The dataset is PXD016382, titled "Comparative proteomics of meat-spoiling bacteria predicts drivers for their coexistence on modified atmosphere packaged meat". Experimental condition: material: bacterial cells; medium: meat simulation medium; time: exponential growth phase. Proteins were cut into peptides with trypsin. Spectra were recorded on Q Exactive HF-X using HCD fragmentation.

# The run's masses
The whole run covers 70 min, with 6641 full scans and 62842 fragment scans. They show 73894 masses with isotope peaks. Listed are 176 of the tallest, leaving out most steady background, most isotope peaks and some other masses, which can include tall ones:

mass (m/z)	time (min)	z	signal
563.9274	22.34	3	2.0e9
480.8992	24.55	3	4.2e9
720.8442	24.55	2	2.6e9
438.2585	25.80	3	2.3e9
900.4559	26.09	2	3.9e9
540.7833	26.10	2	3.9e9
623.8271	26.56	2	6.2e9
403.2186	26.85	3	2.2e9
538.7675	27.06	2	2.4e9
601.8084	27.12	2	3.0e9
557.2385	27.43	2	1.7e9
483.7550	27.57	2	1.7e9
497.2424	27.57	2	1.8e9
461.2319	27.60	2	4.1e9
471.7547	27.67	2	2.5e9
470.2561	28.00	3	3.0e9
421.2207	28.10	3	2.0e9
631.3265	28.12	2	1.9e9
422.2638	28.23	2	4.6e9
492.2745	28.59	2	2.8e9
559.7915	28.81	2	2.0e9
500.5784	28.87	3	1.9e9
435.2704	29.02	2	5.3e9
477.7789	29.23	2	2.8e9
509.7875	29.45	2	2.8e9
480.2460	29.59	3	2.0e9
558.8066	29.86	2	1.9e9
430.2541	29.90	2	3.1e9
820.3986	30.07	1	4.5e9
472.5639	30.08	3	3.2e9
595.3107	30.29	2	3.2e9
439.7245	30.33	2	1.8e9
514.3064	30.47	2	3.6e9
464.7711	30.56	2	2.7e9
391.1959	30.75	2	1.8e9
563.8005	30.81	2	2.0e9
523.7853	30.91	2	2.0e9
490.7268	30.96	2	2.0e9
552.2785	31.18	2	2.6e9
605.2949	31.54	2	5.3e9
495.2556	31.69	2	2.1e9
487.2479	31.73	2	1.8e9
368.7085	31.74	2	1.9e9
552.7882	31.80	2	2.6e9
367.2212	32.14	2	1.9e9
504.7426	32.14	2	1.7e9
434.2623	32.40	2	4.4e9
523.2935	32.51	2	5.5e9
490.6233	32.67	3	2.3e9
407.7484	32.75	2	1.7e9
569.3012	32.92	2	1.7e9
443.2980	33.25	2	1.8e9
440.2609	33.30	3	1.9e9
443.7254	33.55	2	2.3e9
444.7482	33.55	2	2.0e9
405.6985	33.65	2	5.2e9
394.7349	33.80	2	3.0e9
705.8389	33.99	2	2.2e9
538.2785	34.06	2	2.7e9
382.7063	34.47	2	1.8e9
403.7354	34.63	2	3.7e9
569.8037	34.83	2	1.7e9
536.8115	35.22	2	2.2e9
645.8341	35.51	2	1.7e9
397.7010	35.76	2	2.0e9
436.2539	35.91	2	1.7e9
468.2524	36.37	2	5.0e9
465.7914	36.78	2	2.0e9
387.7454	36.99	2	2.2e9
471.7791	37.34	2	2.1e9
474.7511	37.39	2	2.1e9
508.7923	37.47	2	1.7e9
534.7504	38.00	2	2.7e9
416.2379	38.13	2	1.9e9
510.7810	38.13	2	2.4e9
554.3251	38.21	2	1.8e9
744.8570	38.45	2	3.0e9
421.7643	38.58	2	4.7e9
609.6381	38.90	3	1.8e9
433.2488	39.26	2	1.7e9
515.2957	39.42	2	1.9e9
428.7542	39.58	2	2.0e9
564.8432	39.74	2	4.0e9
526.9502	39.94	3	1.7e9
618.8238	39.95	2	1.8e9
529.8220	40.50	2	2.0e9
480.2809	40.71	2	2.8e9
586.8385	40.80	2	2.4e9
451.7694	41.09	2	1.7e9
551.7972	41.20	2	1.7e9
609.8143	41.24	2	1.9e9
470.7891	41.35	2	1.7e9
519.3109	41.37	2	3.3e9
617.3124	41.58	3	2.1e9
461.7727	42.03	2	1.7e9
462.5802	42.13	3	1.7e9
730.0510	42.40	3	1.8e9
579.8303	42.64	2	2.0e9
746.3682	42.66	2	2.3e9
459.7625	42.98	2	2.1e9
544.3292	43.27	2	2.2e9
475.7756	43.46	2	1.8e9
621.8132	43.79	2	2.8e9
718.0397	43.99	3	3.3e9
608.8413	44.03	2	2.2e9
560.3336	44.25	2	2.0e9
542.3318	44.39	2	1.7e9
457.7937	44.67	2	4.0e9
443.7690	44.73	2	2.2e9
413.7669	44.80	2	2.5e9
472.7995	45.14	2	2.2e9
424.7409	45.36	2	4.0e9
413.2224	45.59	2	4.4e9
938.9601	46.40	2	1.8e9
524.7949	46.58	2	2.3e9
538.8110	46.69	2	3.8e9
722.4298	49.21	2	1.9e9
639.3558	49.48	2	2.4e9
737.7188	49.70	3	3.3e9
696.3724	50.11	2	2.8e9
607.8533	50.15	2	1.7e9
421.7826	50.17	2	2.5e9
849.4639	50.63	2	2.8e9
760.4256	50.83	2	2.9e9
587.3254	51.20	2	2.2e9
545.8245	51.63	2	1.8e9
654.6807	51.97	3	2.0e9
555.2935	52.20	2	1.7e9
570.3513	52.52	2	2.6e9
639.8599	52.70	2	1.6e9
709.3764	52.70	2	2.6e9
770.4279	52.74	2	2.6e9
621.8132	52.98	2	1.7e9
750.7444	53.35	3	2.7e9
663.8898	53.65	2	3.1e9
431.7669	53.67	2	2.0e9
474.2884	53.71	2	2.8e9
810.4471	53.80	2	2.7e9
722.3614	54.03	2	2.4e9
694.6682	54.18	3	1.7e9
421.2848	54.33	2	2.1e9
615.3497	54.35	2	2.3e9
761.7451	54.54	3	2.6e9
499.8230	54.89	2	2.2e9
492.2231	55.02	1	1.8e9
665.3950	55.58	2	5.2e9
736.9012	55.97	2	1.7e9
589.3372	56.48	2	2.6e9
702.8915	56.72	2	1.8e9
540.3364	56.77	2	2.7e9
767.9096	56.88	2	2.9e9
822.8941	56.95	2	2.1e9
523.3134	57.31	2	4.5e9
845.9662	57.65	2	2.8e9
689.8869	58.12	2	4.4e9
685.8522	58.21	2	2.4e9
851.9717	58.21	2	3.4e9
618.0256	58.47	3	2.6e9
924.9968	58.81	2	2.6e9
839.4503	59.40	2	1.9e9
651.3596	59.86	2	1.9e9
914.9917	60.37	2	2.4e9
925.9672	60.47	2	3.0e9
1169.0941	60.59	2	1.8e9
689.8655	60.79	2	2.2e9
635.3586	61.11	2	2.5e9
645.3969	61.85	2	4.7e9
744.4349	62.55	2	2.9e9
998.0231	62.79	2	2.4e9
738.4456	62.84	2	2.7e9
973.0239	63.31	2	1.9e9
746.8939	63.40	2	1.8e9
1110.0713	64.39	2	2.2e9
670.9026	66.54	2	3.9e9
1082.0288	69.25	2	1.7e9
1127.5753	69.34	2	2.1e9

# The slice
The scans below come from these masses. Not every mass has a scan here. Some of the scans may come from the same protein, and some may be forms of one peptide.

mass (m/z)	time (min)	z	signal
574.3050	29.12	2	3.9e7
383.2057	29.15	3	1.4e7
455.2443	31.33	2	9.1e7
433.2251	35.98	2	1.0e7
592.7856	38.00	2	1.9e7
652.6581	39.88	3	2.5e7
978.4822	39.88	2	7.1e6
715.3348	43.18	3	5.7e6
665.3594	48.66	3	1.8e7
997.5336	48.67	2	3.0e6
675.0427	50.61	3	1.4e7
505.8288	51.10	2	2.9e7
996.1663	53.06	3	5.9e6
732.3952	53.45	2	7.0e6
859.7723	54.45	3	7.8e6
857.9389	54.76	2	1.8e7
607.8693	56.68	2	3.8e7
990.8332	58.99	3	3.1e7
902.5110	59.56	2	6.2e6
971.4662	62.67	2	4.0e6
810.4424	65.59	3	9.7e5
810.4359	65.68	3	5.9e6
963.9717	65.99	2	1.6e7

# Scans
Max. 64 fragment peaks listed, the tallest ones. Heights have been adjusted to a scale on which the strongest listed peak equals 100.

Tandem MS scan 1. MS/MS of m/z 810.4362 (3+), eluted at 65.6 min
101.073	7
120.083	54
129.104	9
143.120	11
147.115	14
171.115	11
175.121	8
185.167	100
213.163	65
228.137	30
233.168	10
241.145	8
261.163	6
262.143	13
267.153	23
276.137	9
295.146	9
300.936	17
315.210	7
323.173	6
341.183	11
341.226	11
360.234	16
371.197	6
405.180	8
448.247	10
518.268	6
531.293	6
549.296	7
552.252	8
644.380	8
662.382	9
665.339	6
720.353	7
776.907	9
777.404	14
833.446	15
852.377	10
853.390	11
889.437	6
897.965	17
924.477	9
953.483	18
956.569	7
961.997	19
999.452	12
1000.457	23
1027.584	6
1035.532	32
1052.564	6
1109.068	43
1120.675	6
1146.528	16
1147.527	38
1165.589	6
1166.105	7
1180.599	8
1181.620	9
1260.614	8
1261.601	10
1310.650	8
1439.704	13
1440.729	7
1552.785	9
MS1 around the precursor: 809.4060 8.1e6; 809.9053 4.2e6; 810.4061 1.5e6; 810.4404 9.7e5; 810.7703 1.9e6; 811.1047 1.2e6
Rank 1: VLFFQELIEEEKFDLTSVDK
Match probability: 99%
Protein: asparaginase (RAK27_02525, A0AAW9JQD2)
Ions assigned: 185.167 = a2; 213.163 = b2; 120.083 = imm. F; 1109.068 = y18^2; 1035.532 = y17^2; 267.153 = int(FF-CO); 961.997 = y16^2; 953.483 = y16-NH3^2; 897.965 = y15^2; 360.234 = b3; 833.446 = y14^2; 777.404 = y7; 147.115 = y1; 1439.704 = y12; 262.143 = y2; 233.168 = int(LF-CO); 448.247 = y4; 129.104 = y1-H2O; 924.477 = y8; 776.907 = y13^2; 276.137 = int(FQ); 662.382 = y6; 1552.785 = y13; 295.146 = int(FF); 1181.620 = y10; 1310.650 = y11; 644.380 = y6-H2O; 552.252 = int(FFQE); 405.180 = int(FQE); 549.296 = y5; 101.073 = imm. Q; 720.353 = y12^2; 531.293 = y5-H2O; 1052.564 = y9; 371.197 = int(QEL); 518.268 = int(FQEL); 261.163 = int(LF)

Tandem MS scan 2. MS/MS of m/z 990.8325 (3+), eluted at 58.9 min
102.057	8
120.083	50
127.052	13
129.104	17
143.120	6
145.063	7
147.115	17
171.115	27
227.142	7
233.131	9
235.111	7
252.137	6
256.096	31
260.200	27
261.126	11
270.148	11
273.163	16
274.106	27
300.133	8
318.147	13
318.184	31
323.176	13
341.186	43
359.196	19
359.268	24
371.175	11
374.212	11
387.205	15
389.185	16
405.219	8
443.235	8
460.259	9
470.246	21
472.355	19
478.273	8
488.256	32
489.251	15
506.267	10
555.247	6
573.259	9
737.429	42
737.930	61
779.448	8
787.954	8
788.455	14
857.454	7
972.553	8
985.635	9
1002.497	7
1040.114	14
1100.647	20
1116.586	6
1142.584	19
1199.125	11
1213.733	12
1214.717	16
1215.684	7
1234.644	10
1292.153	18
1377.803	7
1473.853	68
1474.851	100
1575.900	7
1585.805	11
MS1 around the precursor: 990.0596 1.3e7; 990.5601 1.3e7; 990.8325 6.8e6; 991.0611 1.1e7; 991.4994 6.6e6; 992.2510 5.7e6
Rank 1: GSEIDAINDNAGVKPVEVTDDMYYLLK as its M+1 isotope
Match probability: 90%
Protein: FAD:protein FMN transferase (RAK27_12655, A0AAW9K188)
Ions assigned: 256.096 = b3-H2O; 260.200 = y2; 274.106 = b3; 1142.584 = y20^2; 1292.153 = y23^2; 129.104 = y1-H2O; 147.115 = y1; 127.052 = b2-H2O; 1585.805 = y13; 1199.125 = y21^2; 1234.644 = y22^2; 573.259 = b6; 102.057 = imm. E; 145.063 = b2; 857.454 = y14^2; 555.247 = b6-H2O

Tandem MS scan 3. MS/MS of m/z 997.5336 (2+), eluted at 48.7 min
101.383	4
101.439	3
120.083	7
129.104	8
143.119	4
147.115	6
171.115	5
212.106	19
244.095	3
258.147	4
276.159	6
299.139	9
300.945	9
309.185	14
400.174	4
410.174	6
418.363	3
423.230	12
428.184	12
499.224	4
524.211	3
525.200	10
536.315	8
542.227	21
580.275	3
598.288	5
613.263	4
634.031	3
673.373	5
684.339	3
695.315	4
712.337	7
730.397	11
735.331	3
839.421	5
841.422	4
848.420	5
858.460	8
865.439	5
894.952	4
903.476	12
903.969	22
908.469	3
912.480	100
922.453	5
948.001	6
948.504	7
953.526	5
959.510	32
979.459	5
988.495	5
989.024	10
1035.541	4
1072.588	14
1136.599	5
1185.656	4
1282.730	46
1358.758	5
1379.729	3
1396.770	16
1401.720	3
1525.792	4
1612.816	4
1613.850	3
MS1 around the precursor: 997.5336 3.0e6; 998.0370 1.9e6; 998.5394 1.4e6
Rank 1: VAPNSENPLLTQGHLFEK
Match probability: 99%
Protein: asparaginase (RAK27_02525, A0AAW9JQD2)
Ions assigned: 912.480 = y16^2; 1282.730 = y11; 959.510 = y8; 903.969 = y16-NH3^2; 542.227 = int(PNSEN); 212.106 = int(PN); 1396.770 = y12; 1072.588 = y9; 428.184 = int(PNSE); 903.476 = y16-H2O^2; 423.230 = y3; 730.397 = y6; 989.024 = parent-NH3^2; 299.139 = int(PNS); 858.460 = y7; 129.104 = y1-H2O; 536.315 = y4; 948.504 = y17^2+i; 712.337 = b7; 120.083 = imm. F; 948.001 = y17^2; 276.159 = y2; 147.115 = y1; 922.453 = b9; 673.373 = y5; 171.115 = b2; 1136.599 = b11; 598.288 = b6; 695.315 = b7-NH3; 1185.656 = y10; 1525.792 = y13; 1612.816 = y14; 1035.541 = b10; 143.119 = a2; 841.422 = y7-NH3; 258.147 = y2-H2O; 580.275 = b6-H2O; 684.339 = a7; 1379.729 = y12-NH3; 244.095 = int(EN)

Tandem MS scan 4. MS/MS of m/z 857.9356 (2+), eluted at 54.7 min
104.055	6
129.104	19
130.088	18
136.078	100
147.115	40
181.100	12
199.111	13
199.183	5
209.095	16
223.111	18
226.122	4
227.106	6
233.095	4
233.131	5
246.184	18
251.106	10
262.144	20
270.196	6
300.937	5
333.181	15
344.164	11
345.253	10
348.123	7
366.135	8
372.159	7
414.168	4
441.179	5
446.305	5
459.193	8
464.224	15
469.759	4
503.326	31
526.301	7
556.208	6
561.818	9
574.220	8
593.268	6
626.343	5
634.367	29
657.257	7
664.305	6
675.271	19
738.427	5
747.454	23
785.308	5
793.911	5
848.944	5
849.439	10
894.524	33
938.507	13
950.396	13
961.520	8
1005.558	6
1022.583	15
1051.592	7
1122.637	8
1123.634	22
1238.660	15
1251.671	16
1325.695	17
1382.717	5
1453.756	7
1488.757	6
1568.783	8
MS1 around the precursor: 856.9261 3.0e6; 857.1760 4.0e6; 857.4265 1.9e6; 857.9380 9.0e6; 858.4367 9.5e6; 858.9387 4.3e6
Rank 1: EPYSDTQFLMGTVVK
Match probability: 99%
Protein: FAD:protein FMN transferase (RAK27_12655, A0AAW9K188)
Ions assigned: 136.078 = imm. Y; 147.115 = y1; 894.524 = y8; 503.326 = y5; 634.367 = y6; 747.454 = y7; 1123.634 = y10; 675.271 = b6-H2O; 129.104 = y1-H2O; 223.111 = int(YS-CO); 130.088 = y1-NH3; 246.184 = y2; 1325.695 = y12; 209.095 = b2-H2O; 1238.660 = y11; 1022.583 = y9; 199.111 = a2; 950.396 = b8-H2O; 345.253 = y3; 251.106 = int(YS); 459.193 = b4-H2O; 1568.783 = y14-NH3; 366.135 = int(YSD); 574.220 = b5-H2O; 372.159 = b3-H2O; 348.123 = int(YSD-H2O); 1488.757 = y13; 104.055 = imm. M; 1005.558 = y9-NH3; 227.106 = b2; 446.305 = y4; 233.095 = int(YS-H2O)
Probably co-isolated: RIPEIEAEIAEMADK [z=2] - 262.144 = y2; 270.196 = b2; 333.181 = y3; 464.224 = y4; 593.268 = y5; 664.305 = y6; 738.427 = b6; 938.507 = b8; 1051.592 = b9; 1122.637 = b10; 1251.671 = b11; 1382.717 = b12; 1453.756 = b13

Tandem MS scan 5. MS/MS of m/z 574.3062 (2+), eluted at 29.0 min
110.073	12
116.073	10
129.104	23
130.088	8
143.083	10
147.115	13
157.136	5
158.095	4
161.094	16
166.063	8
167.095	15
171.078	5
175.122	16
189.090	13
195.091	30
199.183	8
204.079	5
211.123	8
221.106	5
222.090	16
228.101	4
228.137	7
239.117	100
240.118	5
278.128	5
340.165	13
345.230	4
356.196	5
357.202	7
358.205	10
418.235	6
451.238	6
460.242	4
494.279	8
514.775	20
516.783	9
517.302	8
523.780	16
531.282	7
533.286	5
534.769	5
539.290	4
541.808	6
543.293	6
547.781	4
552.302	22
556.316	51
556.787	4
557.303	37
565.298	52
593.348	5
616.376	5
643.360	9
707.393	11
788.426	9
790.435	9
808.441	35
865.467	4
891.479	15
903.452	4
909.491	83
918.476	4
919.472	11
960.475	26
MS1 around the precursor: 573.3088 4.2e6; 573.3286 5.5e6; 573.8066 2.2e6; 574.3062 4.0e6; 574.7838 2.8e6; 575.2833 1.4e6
Rank 1: THTTNVATFR
Match probability: 99%
Protein: asparaginase (RAK27_02525, A0AAW9JQD2)
Ions assigned: 239.117 = b2; 909.491 = y8; 565.298 = parent-H2O^2; 808.441 = y7; 514.775 = y9-H2O^2; 175.122 = y1; 523.780 = y9^2; 891.479 = y8-H2O; 340.165 = b3; 110.073 = imm. H; 707.393 = y6; 790.435 = y7-H2O; 211.123 = a2; 494.279 = y4; 593.348 = y5; 240.118 = b2+i; 221.106 = b2-H2O; 158.095 = y1-NH3
Probably co-isolated: STGDGDVVEAAK [z=2] - 147.115 = y1; 189.090 = b2; 418.235 = y4; 517.302 = y5; 616.376 = y6; 788.426 = y8; 903.452 = y9; 960.475 = y10

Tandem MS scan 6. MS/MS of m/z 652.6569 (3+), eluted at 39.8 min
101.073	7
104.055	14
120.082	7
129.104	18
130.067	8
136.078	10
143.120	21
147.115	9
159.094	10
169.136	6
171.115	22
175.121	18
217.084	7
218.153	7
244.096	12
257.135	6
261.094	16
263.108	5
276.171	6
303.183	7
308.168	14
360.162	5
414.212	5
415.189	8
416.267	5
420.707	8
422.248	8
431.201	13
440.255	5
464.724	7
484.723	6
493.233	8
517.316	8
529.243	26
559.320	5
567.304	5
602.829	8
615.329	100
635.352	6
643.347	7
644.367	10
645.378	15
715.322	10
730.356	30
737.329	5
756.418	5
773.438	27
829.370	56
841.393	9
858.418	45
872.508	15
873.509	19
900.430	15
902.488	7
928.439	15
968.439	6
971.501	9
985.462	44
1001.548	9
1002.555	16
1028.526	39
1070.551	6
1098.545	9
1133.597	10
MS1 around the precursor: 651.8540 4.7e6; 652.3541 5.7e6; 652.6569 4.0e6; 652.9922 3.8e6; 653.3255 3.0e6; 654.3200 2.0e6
Rank 1: REGADWNVGIQDPNQTR
Match probability: 99%
Protein: FAD:protein FMN transferase (RAK27_12655, A0AAW9K188)
Ions assigned: 615.329 = y5; 829.370 = b7; 858.418 = y7; 985.462 = b9; 1028.526 = y9; 730.356 = y6; 529.243 = b5; 175.121 = y1; 928.439 = b8; 900.430 = y16^2; 308.168 = y5^2; 244.096 = int(QD); 715.322 = b6; 159.094 = imm. W; 841.393 = y7-NH3; 1098.545 = b10; 971.501 = y8; 420.707 = y7-H2O^2; 415.189 = b7^2; 493.233 = b9^2; 101.073 = imm. Q; 464.724 = b8^2; 276.171 = y2; 484.723 = b9-NH3^2; 1070.551 = a10; 968.439 = b9-NH3; 414.212 = b4
Probably co-isolated: VAMEVQQTLQR [z=2] - 171.115 = b2; 303.183 = y2; 416.267 = y3; 431.201 = b4; 517.316 = y4; 645.378 = y5; 773.438 = y6; 872.508 = y7; 1001.548 = y8

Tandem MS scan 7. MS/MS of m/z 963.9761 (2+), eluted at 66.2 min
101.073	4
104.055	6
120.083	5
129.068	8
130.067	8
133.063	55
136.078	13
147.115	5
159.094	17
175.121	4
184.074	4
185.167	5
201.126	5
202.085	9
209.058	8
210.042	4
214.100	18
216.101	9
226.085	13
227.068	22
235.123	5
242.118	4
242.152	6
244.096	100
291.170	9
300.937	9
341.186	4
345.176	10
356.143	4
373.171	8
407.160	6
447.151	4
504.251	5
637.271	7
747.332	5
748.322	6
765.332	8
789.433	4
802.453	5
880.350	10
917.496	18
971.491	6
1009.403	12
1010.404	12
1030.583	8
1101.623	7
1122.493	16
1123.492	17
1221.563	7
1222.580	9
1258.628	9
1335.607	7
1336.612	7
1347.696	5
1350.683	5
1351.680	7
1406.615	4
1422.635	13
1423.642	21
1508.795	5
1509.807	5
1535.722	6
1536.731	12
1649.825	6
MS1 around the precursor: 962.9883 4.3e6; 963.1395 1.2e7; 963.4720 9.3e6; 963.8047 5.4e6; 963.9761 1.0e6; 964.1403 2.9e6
Rank 1: TSEGGFDMAIGAVTDLWR as its M+1 isotope
Match probability: 85%
Protein: FAD:protein FMN transferase (RAK27_12655, A0AAW9K188)
Ions assigned: 917.496 = y8; 159.094 = imm. W; 1030.583 = y9; 1101.623 = y10; 104.055 = imm. M; 1347.696 = y12; 120.083 = imm. F; 175.121 = y1; 789.433 = y6

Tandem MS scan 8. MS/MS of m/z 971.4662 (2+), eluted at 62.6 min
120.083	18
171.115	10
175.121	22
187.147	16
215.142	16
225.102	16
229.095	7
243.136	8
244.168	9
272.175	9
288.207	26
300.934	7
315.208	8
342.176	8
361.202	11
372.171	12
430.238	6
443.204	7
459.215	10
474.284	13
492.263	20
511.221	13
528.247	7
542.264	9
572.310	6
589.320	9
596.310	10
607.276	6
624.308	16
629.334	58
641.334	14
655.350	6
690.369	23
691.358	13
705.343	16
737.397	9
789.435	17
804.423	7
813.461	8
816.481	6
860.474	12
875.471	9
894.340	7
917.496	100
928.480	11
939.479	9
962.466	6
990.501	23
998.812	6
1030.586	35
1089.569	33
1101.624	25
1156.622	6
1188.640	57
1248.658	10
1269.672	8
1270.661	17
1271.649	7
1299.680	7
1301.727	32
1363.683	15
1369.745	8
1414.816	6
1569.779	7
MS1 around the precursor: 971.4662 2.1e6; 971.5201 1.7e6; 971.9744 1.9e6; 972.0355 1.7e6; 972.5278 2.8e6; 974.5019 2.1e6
Rank 1: TSEGGFDM(ox)AIGAVTDLWR
Match probability: 99%
Protein: FAD:protein FMN transferase (RAK27_12655, A0AAW9K188)
Ions assigned: 917.496 = y8; 1030.586 = y9; 1101.624 = y10; 690.369 = y5; 175.121 = y1; 120.083 = imm. F; 789.435 = y6; 1363.683 = y12; 474.284 = y3; 860.474 = y7; 361.202 = y2; 1248.658 = y11; 589.320 = y4; 1299.680 = y12-CH4SO; 894.340 = b9-H2O; 962.466 = parent-H2O^2
Probably co-isolated: VAENNLIVVDALNFDAPK [z=2] - 171.115 = b2; 244.168 = y2; 315.208 = y3; 430.238 = y4; 528.247 = b5; 641.334 = b6; 875.471 = y8; 990.501 = y9; 1089.569 = y10; 1188.640 = y11; 1301.727 = y12; 1414.816 = y13

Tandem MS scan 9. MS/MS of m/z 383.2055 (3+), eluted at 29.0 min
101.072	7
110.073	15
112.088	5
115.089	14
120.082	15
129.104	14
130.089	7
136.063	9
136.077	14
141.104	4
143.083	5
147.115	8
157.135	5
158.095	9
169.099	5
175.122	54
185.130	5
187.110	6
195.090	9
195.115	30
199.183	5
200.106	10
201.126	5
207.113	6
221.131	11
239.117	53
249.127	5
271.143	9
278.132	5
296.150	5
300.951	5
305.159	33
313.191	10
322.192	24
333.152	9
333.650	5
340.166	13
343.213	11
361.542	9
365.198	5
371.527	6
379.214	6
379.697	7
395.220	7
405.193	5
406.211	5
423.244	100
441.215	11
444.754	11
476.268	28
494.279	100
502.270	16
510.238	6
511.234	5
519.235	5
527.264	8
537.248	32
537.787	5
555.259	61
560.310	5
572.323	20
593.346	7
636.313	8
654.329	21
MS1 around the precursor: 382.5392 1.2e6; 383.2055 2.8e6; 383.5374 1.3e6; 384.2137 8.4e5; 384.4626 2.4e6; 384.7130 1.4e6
Same neutral mass as scan 5, in a different charge state and at about the same time. The peaks in common include scan 5's b2, b3, y1, y4 and y5.
Rank 1: THTTNVATFR
Match probability: 99%
Protein: asparaginase (RAK27_02525, A0AAW9JQD2)
Ions assigned: 423.244 = y3; 494.279 = y4; 555.259 = b5; 175.122 = y1; 239.117 = b2; 537.248 = b5-H2O; 476.268 = y4-H2O; 322.192 = y2; 654.329 = b6; 120.082 = imm. F; 110.073 = imm. H; 340.166 = b3; 221.131 = int(TF-CO); 441.215 = b4; 158.095 = y1-NH3; 636.313 = b6-H2O; 527.264 = a5; 593.346 = y5; 249.127 = int(TF); 278.132 = b5^2; 406.211 = y3-NH3; 112.088 = imm. R-NH3

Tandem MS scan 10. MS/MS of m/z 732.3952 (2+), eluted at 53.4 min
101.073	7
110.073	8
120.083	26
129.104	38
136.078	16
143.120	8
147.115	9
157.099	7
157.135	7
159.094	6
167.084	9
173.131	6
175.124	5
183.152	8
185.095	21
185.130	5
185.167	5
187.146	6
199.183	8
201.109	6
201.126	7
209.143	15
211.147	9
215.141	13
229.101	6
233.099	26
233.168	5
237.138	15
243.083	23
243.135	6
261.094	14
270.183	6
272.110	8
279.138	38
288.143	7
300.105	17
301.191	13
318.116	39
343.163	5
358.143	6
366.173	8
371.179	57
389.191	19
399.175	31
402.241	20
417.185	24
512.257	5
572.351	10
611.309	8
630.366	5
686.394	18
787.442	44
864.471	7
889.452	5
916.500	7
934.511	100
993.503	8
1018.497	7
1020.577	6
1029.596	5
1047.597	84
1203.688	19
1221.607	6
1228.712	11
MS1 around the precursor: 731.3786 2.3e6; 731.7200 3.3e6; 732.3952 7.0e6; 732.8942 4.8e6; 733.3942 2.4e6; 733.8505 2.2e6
Rank 1: EMGVIFTNGLTGPK
Match probability: 99%
Protein: asparaginase (RAK27_02525, A0AAW9JQD2)
Ions assigned: 934.511 = y9; 1047.597 = y10; 787.442 = y8; 318.116 = b3; 129.104 = y1-H2O; 399.175 = b4-H2O; 233.099 = a2; 120.083 = imm. F; 417.185 = b4; 243.083 = b2-H2O; 402.241 = y4; 389.191 = a4; 1203.688 = y12; 686.394 = y7; 300.105 = b3-H2O; 261.094 = b2; 301.191 = y3; 215.141 = int(LT); 572.351 = y6; 147.115 = y1; 157.099 = int(GV); 288.143 = int(MGV); 916.500 = y9-H2O; 187.146 = int(LT-CO); 270.183 = int(GVI); 512.257 = b5-H2O

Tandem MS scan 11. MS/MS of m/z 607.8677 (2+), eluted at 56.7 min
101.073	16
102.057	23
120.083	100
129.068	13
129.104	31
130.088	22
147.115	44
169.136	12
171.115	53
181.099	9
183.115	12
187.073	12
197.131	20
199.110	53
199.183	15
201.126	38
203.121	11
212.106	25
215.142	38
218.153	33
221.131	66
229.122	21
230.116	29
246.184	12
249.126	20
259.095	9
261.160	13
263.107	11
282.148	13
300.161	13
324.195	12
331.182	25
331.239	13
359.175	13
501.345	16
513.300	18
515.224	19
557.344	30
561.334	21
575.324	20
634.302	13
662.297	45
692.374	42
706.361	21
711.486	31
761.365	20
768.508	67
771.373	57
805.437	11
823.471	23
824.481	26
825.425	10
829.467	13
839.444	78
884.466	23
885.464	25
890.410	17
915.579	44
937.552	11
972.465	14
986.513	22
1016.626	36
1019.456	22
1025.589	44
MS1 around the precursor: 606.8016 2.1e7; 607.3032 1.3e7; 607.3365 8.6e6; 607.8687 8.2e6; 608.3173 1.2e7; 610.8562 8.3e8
Rank 1: TPTFGPIGLIAK
Match probability: 99%
Protein: asparaginase (RAK27_02525, A0AAW9JQD2)
Ions assigned: 120.083 = imm. F; 768.508 = y8; 171.115 = a2; 199.110 = b2; 147.115 = y1; 915.579 = y9; 201.126 = y2-NH3; 1016.626 = y10; 218.153 = y2; 129.104 = y1-H2O; 711.486 = y7; 557.344 = y11^2; 130.088 = y1-NH3; 501.345 = y5; 300.161 = b3; 282.148 = b3-H2O; 331.239 = y3; 181.099 = b2-H2O
Probably co-isolated: REDNFVEEVMSQVNK [z=3] - 261.160 = y2; 515.224 = b4; 575.324 = y5; 662.297 = b5; 706.361 = y6; 761.365 = b6; 805.437 = y7; 890.410 = b7; 1019.456 = b8

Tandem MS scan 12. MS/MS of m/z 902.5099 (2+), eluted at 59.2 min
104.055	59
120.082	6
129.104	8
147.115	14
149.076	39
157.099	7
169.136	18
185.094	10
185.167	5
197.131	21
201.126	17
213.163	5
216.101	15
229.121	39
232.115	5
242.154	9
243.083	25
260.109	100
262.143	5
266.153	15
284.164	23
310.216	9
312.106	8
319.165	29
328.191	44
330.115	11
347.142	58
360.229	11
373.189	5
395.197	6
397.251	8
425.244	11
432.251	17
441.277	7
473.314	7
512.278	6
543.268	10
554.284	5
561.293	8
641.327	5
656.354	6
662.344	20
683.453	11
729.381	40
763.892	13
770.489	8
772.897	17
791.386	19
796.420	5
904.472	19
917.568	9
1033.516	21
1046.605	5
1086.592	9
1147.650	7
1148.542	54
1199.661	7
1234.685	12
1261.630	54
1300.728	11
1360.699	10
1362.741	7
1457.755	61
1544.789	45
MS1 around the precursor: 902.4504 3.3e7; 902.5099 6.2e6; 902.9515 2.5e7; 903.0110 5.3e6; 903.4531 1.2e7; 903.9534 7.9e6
Rank 1: no reliable match

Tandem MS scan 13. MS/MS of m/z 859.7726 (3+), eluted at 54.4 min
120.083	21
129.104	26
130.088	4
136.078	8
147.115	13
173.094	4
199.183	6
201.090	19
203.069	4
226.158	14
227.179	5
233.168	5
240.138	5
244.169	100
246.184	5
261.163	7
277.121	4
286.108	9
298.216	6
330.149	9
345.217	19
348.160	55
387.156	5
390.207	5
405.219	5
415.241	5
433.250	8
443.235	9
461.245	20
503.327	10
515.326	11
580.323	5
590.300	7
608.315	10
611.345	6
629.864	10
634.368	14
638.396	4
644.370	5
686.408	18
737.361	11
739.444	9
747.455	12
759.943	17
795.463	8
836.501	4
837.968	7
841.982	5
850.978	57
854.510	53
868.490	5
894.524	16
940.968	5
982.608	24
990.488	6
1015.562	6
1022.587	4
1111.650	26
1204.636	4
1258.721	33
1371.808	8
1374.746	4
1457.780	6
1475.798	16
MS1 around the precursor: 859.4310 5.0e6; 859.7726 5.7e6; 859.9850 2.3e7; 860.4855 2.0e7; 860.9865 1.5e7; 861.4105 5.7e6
Rank 1: DSTTNTIKEPYSDTQFLMGTVVK as its M+2 isotope
Match probability: 90%
Protein: FAD:protein FMN transferase (RAK27_12655, A0AAW9K188)
Ions assigned: 129.104 = y1-H2O; 120.083 = imm. F; 894.524 = y8; 634.368 = y6; 147.115 = y1; 747.455 = y7; 503.327 = y5; 286.108 = b3-H2O; 136.078 = imm. Y; 990.488 = b9; 387.156 = b4-H2O; 246.184 = y2; 130.088 = y1-NH3; 203.069 = b2; 1022.587 = y9

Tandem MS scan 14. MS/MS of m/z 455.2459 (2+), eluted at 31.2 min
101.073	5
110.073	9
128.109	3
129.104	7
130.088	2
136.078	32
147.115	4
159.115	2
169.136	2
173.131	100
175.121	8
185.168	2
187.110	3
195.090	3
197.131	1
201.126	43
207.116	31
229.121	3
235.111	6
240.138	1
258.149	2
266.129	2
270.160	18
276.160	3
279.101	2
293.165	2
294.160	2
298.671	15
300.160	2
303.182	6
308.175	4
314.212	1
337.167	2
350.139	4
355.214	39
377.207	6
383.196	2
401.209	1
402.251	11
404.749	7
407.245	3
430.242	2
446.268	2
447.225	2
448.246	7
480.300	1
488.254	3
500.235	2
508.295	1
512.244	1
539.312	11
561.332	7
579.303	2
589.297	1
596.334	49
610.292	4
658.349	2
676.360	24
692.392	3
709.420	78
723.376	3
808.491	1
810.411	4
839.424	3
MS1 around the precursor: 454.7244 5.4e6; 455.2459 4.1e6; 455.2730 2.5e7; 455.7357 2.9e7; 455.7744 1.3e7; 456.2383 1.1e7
Rank 1: VSIYNEGK
Match probability: 85%
Protein: FAD:protein FMN transferase (RAK27_12655, A0AAW9K188)
Ions assigned: 136.078 = imm. Y; 129.104 = y1-H2O; 147.115 = y1; 610.292 = y5; 810.411 = y7; 723.376 = y6; 187.110 = b2; 159.115 = a2; 130.088 = y1-NH3; 447.225 = y4
Probably co-isolated: AYDIATEK [z=2] - 235.111 = b2; 276.160 = y2; 350.139 = b3; 377.207 = y3; 448.246 = y4; 561.332 = y5; 676.360 = y6; 839.424 = y7

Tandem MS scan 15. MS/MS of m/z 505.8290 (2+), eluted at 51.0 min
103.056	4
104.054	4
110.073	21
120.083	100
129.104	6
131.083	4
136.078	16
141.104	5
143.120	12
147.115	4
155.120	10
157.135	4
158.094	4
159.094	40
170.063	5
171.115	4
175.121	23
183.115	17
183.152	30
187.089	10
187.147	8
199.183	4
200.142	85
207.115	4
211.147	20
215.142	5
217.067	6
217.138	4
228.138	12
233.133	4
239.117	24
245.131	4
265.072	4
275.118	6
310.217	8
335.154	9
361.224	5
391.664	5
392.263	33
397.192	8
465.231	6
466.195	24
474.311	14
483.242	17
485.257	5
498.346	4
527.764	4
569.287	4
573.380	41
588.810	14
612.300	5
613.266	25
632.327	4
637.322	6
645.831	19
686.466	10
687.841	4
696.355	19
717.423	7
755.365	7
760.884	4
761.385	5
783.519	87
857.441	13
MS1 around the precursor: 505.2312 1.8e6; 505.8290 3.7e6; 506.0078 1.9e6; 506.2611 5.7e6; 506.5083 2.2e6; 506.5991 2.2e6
Rank 1: NIPIVLVSR
Match probability: 99%
Protein: asparaginase (RAK27_02525, A0AAW9JQD2)
Ions assigned: 783.519 = y7; 200.142 = a2; 573.380 = y5; 392.263 = y7^2; 175.121 = y1; 474.311 = y4; 228.138 = b2; 686.466 = y6; 310.217 = int(PIV); 361.224 = y3; 158.094 = y1-NH3; 245.131 = y2-NH3
Probably co-isolated: HTPFFTNYRPQFYFR [z=4] - 239.117 = b2; 483.242 = b4; 485.257 = y3; 632.327 = y4; 857.441 = y6

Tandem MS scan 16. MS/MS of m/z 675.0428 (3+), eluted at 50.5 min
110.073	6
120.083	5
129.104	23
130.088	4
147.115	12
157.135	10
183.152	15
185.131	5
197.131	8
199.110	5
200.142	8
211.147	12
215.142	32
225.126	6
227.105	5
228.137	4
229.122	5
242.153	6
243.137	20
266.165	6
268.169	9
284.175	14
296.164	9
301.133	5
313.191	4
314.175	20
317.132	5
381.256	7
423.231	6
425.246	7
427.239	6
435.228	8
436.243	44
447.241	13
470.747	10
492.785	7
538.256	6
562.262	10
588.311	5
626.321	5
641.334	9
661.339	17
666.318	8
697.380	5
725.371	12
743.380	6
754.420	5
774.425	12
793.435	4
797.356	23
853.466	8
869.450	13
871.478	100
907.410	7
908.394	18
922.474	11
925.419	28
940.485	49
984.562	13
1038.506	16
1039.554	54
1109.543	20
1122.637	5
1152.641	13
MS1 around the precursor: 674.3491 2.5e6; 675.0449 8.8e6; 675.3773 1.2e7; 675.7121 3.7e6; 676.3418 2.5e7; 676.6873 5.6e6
Rank 1: KPSQAEIDAVLPLVDYHK
Match probability: 99%
Protein: FAD:protein FMN transferase (RAK27_12655, A0AAW9K188)
Ions assigned: 871.478 = y7; 1039.554 = b10; 940.485 = b9; 436.243 = y7^2; 215.142 = int(EI-CO); 129.104 = y1-H2O; 243.137 = int(EI); 314.175 = int(AEI); 661.339 = y5; 183.152 = int(LP-CO); 284.175 = y2; 447.241 = y3; 869.450 = b8; 984.562 = y8; 1152.641 = b11; 774.425 = y6; 211.147 = int(LP); 725.371 = int(PLVDYH); 147.115 = y1; 922.474 = b9-H2O; 470.747 = b9^2; 641.334 = b6; 296.164 = b3-NH3; 435.228 = b8^2; 853.466 = y7-H2O; 492.785 = y8^2; 381.256 = int(AVLP); 425.246 = int(PLVD); 266.165 = y2-H2O; 225.126 = int(EI-H2O); 110.073 = imm. H; 427.239 = y7-H2O^2; 301.133 = int(YH); 626.321 = int(PSQAEI); 229.122 = int(ID); 588.311 = int(PLVDY); 754.420 = b7; 313.191 = b3; 130.088 = y1-NH3

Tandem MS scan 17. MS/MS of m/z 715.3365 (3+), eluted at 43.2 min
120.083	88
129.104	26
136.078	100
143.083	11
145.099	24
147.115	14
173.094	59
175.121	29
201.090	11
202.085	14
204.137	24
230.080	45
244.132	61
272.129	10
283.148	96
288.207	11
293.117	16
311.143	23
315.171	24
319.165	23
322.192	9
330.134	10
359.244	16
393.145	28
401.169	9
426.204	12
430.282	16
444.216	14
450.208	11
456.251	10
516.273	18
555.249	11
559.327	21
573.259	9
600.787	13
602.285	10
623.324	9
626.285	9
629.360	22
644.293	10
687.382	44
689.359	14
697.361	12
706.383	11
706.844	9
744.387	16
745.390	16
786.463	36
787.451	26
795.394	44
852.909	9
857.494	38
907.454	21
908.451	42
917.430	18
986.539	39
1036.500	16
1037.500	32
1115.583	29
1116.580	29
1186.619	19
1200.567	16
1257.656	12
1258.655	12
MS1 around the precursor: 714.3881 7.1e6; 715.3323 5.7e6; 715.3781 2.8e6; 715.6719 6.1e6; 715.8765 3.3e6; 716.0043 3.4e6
Rank 1: FYEDPDTGIKYDHLMN(deam)GK
Match probability: 90%
Protein: FAD:protein FMN transferase (RAK27_12655, A0AAW9K188)
Ions assigned: 136.078 = imm. Y; 283.148 = a2; 120.083 = imm. F; 795.394 = y14^2; 129.104 = y1-H2O; 204.137 = y2; 311.143 = b2; 319.165 = y3; 917.430 = y16^2; 147.115 = y1; 689.359 = y12^2; 450.208 = y4; 852.909 = y15^2

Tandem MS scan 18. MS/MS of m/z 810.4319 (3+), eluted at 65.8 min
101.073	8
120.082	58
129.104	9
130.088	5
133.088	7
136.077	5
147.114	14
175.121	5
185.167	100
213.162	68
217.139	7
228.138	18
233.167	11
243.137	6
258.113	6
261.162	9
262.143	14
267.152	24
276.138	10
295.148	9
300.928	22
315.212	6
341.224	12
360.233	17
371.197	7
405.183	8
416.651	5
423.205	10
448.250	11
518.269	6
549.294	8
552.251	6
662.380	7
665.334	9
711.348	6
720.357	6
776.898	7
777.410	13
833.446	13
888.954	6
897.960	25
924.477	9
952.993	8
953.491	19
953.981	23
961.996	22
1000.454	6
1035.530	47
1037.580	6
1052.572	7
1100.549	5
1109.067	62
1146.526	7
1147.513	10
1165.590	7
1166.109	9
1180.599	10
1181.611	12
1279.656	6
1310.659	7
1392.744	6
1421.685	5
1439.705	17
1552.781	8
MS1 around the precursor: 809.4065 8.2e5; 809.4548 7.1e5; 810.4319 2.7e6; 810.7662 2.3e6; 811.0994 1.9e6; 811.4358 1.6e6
The same precursor as scan 1 and at about the same time. Recurring here: that scan's y12^2, y13, y13^2, y14^2, y15^2, y16^2, y17^2 and y18^2.
Rank 1: VLFFQELIEEEKFDLTSVDK
Match probability: 99%
Protein: asparaginase (RAK27_02525, A0AAW9JQD2)
Ions assigned: 185.167 = a2; 213.162 = b2; 1109.067 = y18^2; 120.082 = imm. F; 1035.530 = y17^2; 897.960 = y15^2; 267.152 = int(FF-CO); 961.996 = y16^2; 953.491 = y16-NH3^2; 360.233 = b3; 1439.705 = y12; 147.114 = y1; 262.143 = y2; 833.446 = y14^2; 777.410 = y7; 1181.611 = y10; 233.167 = int(LF-CO); 448.250 = y4; 423.205 = int(FFQ); 276.138 = int(FQ); 261.162 = int(LF); 295.148 = int(FF); 129.104 = y1-H2O; 924.477 = y8; 549.294 = y5; 952.993 = y16-H2O^2; 1552.781 = y13; 101.073 = imm. Q; 405.183 = int(FQE); 1310.659 = y11; 662.380 = y6; 1052.572 = y9; 776.898 = y13^2; 1165.590 = y19^2; 371.197 = int(QEL); 720.357 = y12^2; 888.954 = y15-H2O^2; 258.113 = int(QE); 518.269 = int(FQEL); 552.251 = int(FFQE); 243.137 = int(EL); 711.348 = y12-H2O^2; 1421.685 = y12-H2O; 1100.549 = y18-NH3^2; 130.088 = y1-NH3

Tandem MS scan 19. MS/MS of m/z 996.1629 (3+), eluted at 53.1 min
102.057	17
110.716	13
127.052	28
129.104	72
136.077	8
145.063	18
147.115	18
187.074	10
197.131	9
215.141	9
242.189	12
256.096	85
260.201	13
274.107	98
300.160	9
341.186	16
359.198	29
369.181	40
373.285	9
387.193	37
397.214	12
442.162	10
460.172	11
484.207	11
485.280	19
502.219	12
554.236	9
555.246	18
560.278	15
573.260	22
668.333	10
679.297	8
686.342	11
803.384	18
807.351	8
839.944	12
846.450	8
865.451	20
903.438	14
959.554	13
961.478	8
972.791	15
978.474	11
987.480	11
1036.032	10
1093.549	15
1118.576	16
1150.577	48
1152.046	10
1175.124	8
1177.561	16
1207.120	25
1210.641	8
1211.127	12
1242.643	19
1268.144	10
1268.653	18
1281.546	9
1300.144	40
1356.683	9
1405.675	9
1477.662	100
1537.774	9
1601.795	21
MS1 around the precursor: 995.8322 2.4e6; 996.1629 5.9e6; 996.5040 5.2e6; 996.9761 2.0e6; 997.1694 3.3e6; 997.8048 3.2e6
Rank 1: GSEIDAINDNAGVKPVEVTDDM(ox)YYLLK as its M+1 isotope
Match probability: 99%
Protein: FAD:protein FMN transferase (RAK27_12655, A0AAW9K188)
Ions assigned: 274.107 = b3; 256.096 = b3-H2O; 129.104 = y1-H2O; 1150.577 = y20^2; 1300.144 = y23^2; 369.181 = b4-H2O; 387.193 = b4; 359.198 = a4; 127.052 = b2-H2O; 1207.120 = y21^2; 573.260 = b6; 1601.795 = y13; 865.451 = y14^2; 1242.643 = y22^2; 555.246 = b6-H2O; 145.063 = b2; 147.115 = y1; 1268.653 = y23-CH4SO^2+i; 102.057 = imm. E; 1118.576 = y20-CH4SO^2; 1177.561 = y9; 1093.549 = y19^2; 260.201 = y2; 502.219 = b5; 242.189 = y2-H2O; 686.342 = b7; 484.207 = b5-H2O; 187.074 = int(DA); 1036.032 = y18^2; 1268.144 = y23-CH4SO^2; 668.333 = b7-H2O; 373.285 = y3; 300.160 = int(IDA); 197.131 = int(PV); 1405.675 = y11; 1356.683 = y24^2; 136.077 = imm. Y; 961.478 = y7; 1175.124 = y21-CH4SO^2; 1210.641 = y22-CH4SO^2; 846.450 = y6

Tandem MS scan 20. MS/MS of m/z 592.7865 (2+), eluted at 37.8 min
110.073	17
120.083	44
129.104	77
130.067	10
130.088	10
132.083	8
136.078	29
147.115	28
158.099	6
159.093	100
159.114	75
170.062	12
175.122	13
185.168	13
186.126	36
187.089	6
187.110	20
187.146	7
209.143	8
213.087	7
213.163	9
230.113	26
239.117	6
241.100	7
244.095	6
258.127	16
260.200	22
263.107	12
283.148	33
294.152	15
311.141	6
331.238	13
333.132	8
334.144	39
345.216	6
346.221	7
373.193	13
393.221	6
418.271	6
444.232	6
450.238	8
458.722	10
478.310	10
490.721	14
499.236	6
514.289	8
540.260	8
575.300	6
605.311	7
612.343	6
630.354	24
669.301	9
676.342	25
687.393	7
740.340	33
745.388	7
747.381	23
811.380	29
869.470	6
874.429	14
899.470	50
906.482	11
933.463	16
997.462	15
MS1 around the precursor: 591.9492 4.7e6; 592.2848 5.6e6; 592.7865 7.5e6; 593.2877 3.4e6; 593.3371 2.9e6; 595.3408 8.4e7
Against scan 17, this peptide measures about 959.43 Da lighter. The peaks in common include scan 17's b2 and y1. Shifted by that mass, divided by the ion's charge: that scan's y15^2 to 373.193 (y7^2 here).
Rank 1: FYEDPDTGIK
Match probability: 99%
Protein: FAD:protein FMN transferase (RAK27_12655, A0AAW9K188)
Ions assigned: 129.104 = y1-H2O; 120.083 = imm. F; 283.148 = a2; 136.078 = imm. Y; 147.115 = y1; 630.354 = y6; 260.200 = y2; 874.429 = y8; 373.193 = y7^2; 130.088 = y1-NH3; 745.388 = y7; 418.271 = y4; 612.343 = y6-H2O; 311.141 = b2

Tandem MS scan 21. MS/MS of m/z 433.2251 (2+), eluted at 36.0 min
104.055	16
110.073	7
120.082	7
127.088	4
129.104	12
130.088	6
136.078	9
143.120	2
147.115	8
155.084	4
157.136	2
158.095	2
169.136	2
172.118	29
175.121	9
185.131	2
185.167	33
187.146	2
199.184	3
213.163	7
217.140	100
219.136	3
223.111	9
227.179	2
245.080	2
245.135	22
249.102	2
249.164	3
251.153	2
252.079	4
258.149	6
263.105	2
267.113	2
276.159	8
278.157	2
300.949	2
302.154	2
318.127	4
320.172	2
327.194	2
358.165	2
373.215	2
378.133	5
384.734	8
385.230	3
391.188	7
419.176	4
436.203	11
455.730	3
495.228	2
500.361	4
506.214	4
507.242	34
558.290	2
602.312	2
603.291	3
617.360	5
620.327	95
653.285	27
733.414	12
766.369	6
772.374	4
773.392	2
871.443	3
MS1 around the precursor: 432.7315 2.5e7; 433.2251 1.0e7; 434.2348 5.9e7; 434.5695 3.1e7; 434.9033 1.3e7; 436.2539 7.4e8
Rank 1: VIFDDEK
Match probability: 99%
Protein: FAD:protein FMN transferase (RAK27_12655, A0AAW9K188)
Ions assigned: 185.167 = a2; 653.285 = y5; 129.104 = y1-H2O; 147.115 = y1; 276.159 = y2; 120.082 = imm. F; 391.188 = y3; 213.163 = b2; 258.149 = y2-H2O; 130.088 = y1-NH3; 766.369 = y6; 378.133 = int(FDD); 506.214 = y4
Probably co-isolated: MILATC(cam)R [z=2] - 175.121 = y1; 245.135 = b2; 436.203 = y3; 507.242 = y4; 620.327 = y5; 733.414 = y6

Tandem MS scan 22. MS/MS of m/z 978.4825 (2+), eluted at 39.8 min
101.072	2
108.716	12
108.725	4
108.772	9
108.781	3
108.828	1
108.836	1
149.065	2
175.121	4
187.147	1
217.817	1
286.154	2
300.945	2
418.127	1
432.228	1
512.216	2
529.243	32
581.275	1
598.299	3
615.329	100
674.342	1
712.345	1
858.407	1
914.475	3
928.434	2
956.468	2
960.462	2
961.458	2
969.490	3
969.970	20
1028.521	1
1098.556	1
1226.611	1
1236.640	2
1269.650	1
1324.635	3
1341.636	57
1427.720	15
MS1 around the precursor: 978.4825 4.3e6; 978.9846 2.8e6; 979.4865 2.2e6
Same neutral mass as scan 6, in a different charge state and at about the same time. Shared peaks include scan 6's b5, b8, b10, y1, y5 and y9.
Rank 1: REGADWNVGIQDPNQTR
Match probability: 90%
Protein: FAD:protein FMN transferase (RAK27_12655, A0AAW9K188)
Ions assigned: 615.329 = y5; 1341.636 = b12; 529.243 = b5; 969.970 = parent-NH3^2; 1427.720 = y12; 175.121 = y1; 598.299 = y5-NH3; 286.154 = b2; 928.434 = b8; 101.072 = imm. Q; 512.216 = b5-NH3; 1226.611 = b11; 1028.521 = y9; 1098.556 = b10; 712.345 = y6-H2O

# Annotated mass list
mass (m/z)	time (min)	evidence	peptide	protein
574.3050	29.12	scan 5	THTTNVATFR	asparaginase (A0AAW9JQD2)
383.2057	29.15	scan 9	THTTNVATFR	asparaginase (A0AAW9JQD2)
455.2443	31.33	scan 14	VSIYNEGK	FAD:protein FMN transferase (A0AAW9K188)
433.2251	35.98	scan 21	VIFDDEK	FAD:protein FMN transferase (A0AAW9K188)
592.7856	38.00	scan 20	FYEDPDTGIK	FAD:protein FMN transferase (A0AAW9K188)
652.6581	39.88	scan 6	REGADWNVGIQDPNQTR	FAD:protein FMN transferase (A0AAW9K188)
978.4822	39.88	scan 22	REGADWNVGIQDPNQTR	FAD:protein FMN transferase (A0AAW9K188)
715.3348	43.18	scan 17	FYEDPDTGIKYDHLMN(deam)GK	FAD:protein FMN transferase (A0AAW9K188)
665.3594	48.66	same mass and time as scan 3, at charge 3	VAPNSENPLLTQGHLFEK	asparaginase (A0AAW9JQD2)
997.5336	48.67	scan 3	VAPNSENPLLTQGHLFEK	asparaginase (A0AAW9JQD2)
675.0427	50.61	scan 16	KPSQAEIDAVLPLVDYHK	FAD:protein FMN transferase (A0AAW9K188)
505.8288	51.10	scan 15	NIPIVLVSR	asparaginase (A0AAW9JQD2)
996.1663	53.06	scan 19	GSEIDAINDNAGVKPVEVTDDM(ox)YYLLK as its M+1 isotope	FAD:protein FMN transferase (A0AAW9K188)
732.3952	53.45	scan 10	EMGVIFTNGLTGPK	asparaginase (A0AAW9JQD2)
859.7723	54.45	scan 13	DSTTNTIKEPYSDTQFLMGTVVK as its M+2 isotope	FAD:protein FMN transferase (A0AAW9K188)
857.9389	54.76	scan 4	EPYSDTQFLMGTVVK	FAD:protein FMN transferase (A0AAW9K188)
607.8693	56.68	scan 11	TPTFGPIGLIAK	asparaginase (A0AAW9JQD2)
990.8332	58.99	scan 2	GSEIDAINDNAGVKPVEVTDDMYYLLK as its M+1 isotope	FAD:protein FMN transferase (A0AAW9K188)
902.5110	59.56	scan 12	unknown	-
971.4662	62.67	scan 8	TSEGGFDM(ox)AIGAVTDLWR	FAD:protein FMN transferase (A0AAW9K188)
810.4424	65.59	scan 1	VLFFQELIEEEKFDLTSVDK	asparaginase (A0AAW9JQD2)
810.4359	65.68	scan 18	VLFFQELIEEEKFDLTSVDK	asparaginase (A0AAW9JQD2)
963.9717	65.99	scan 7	TSEGGFDMAIGAVTDLWR as its M+1 isotope	FAD:protein FMN transferase (A0AAW9K188)

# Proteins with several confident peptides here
- Scans 1, 3, 5, 9, 10, 11, 15 and 18: 6 peptides of asparaginase (RAK27_02525, A0AAW9JQD2). These scans cover residues 24-41, 162-183, 186-205, 257-265 and 286-299 of its 322 residues.
- Scans 2, 4, 6, 7, 8, 13, 14, 16, 17, 19, 20, 21 and 22: 10 peptides of FAD:protein FMN transferase (RAK27_12655, A0AAW9K188). These scans cover residues 37-67, 91-117, 125-142, 150-174, 229-245 and 268-285 of its 369 residues.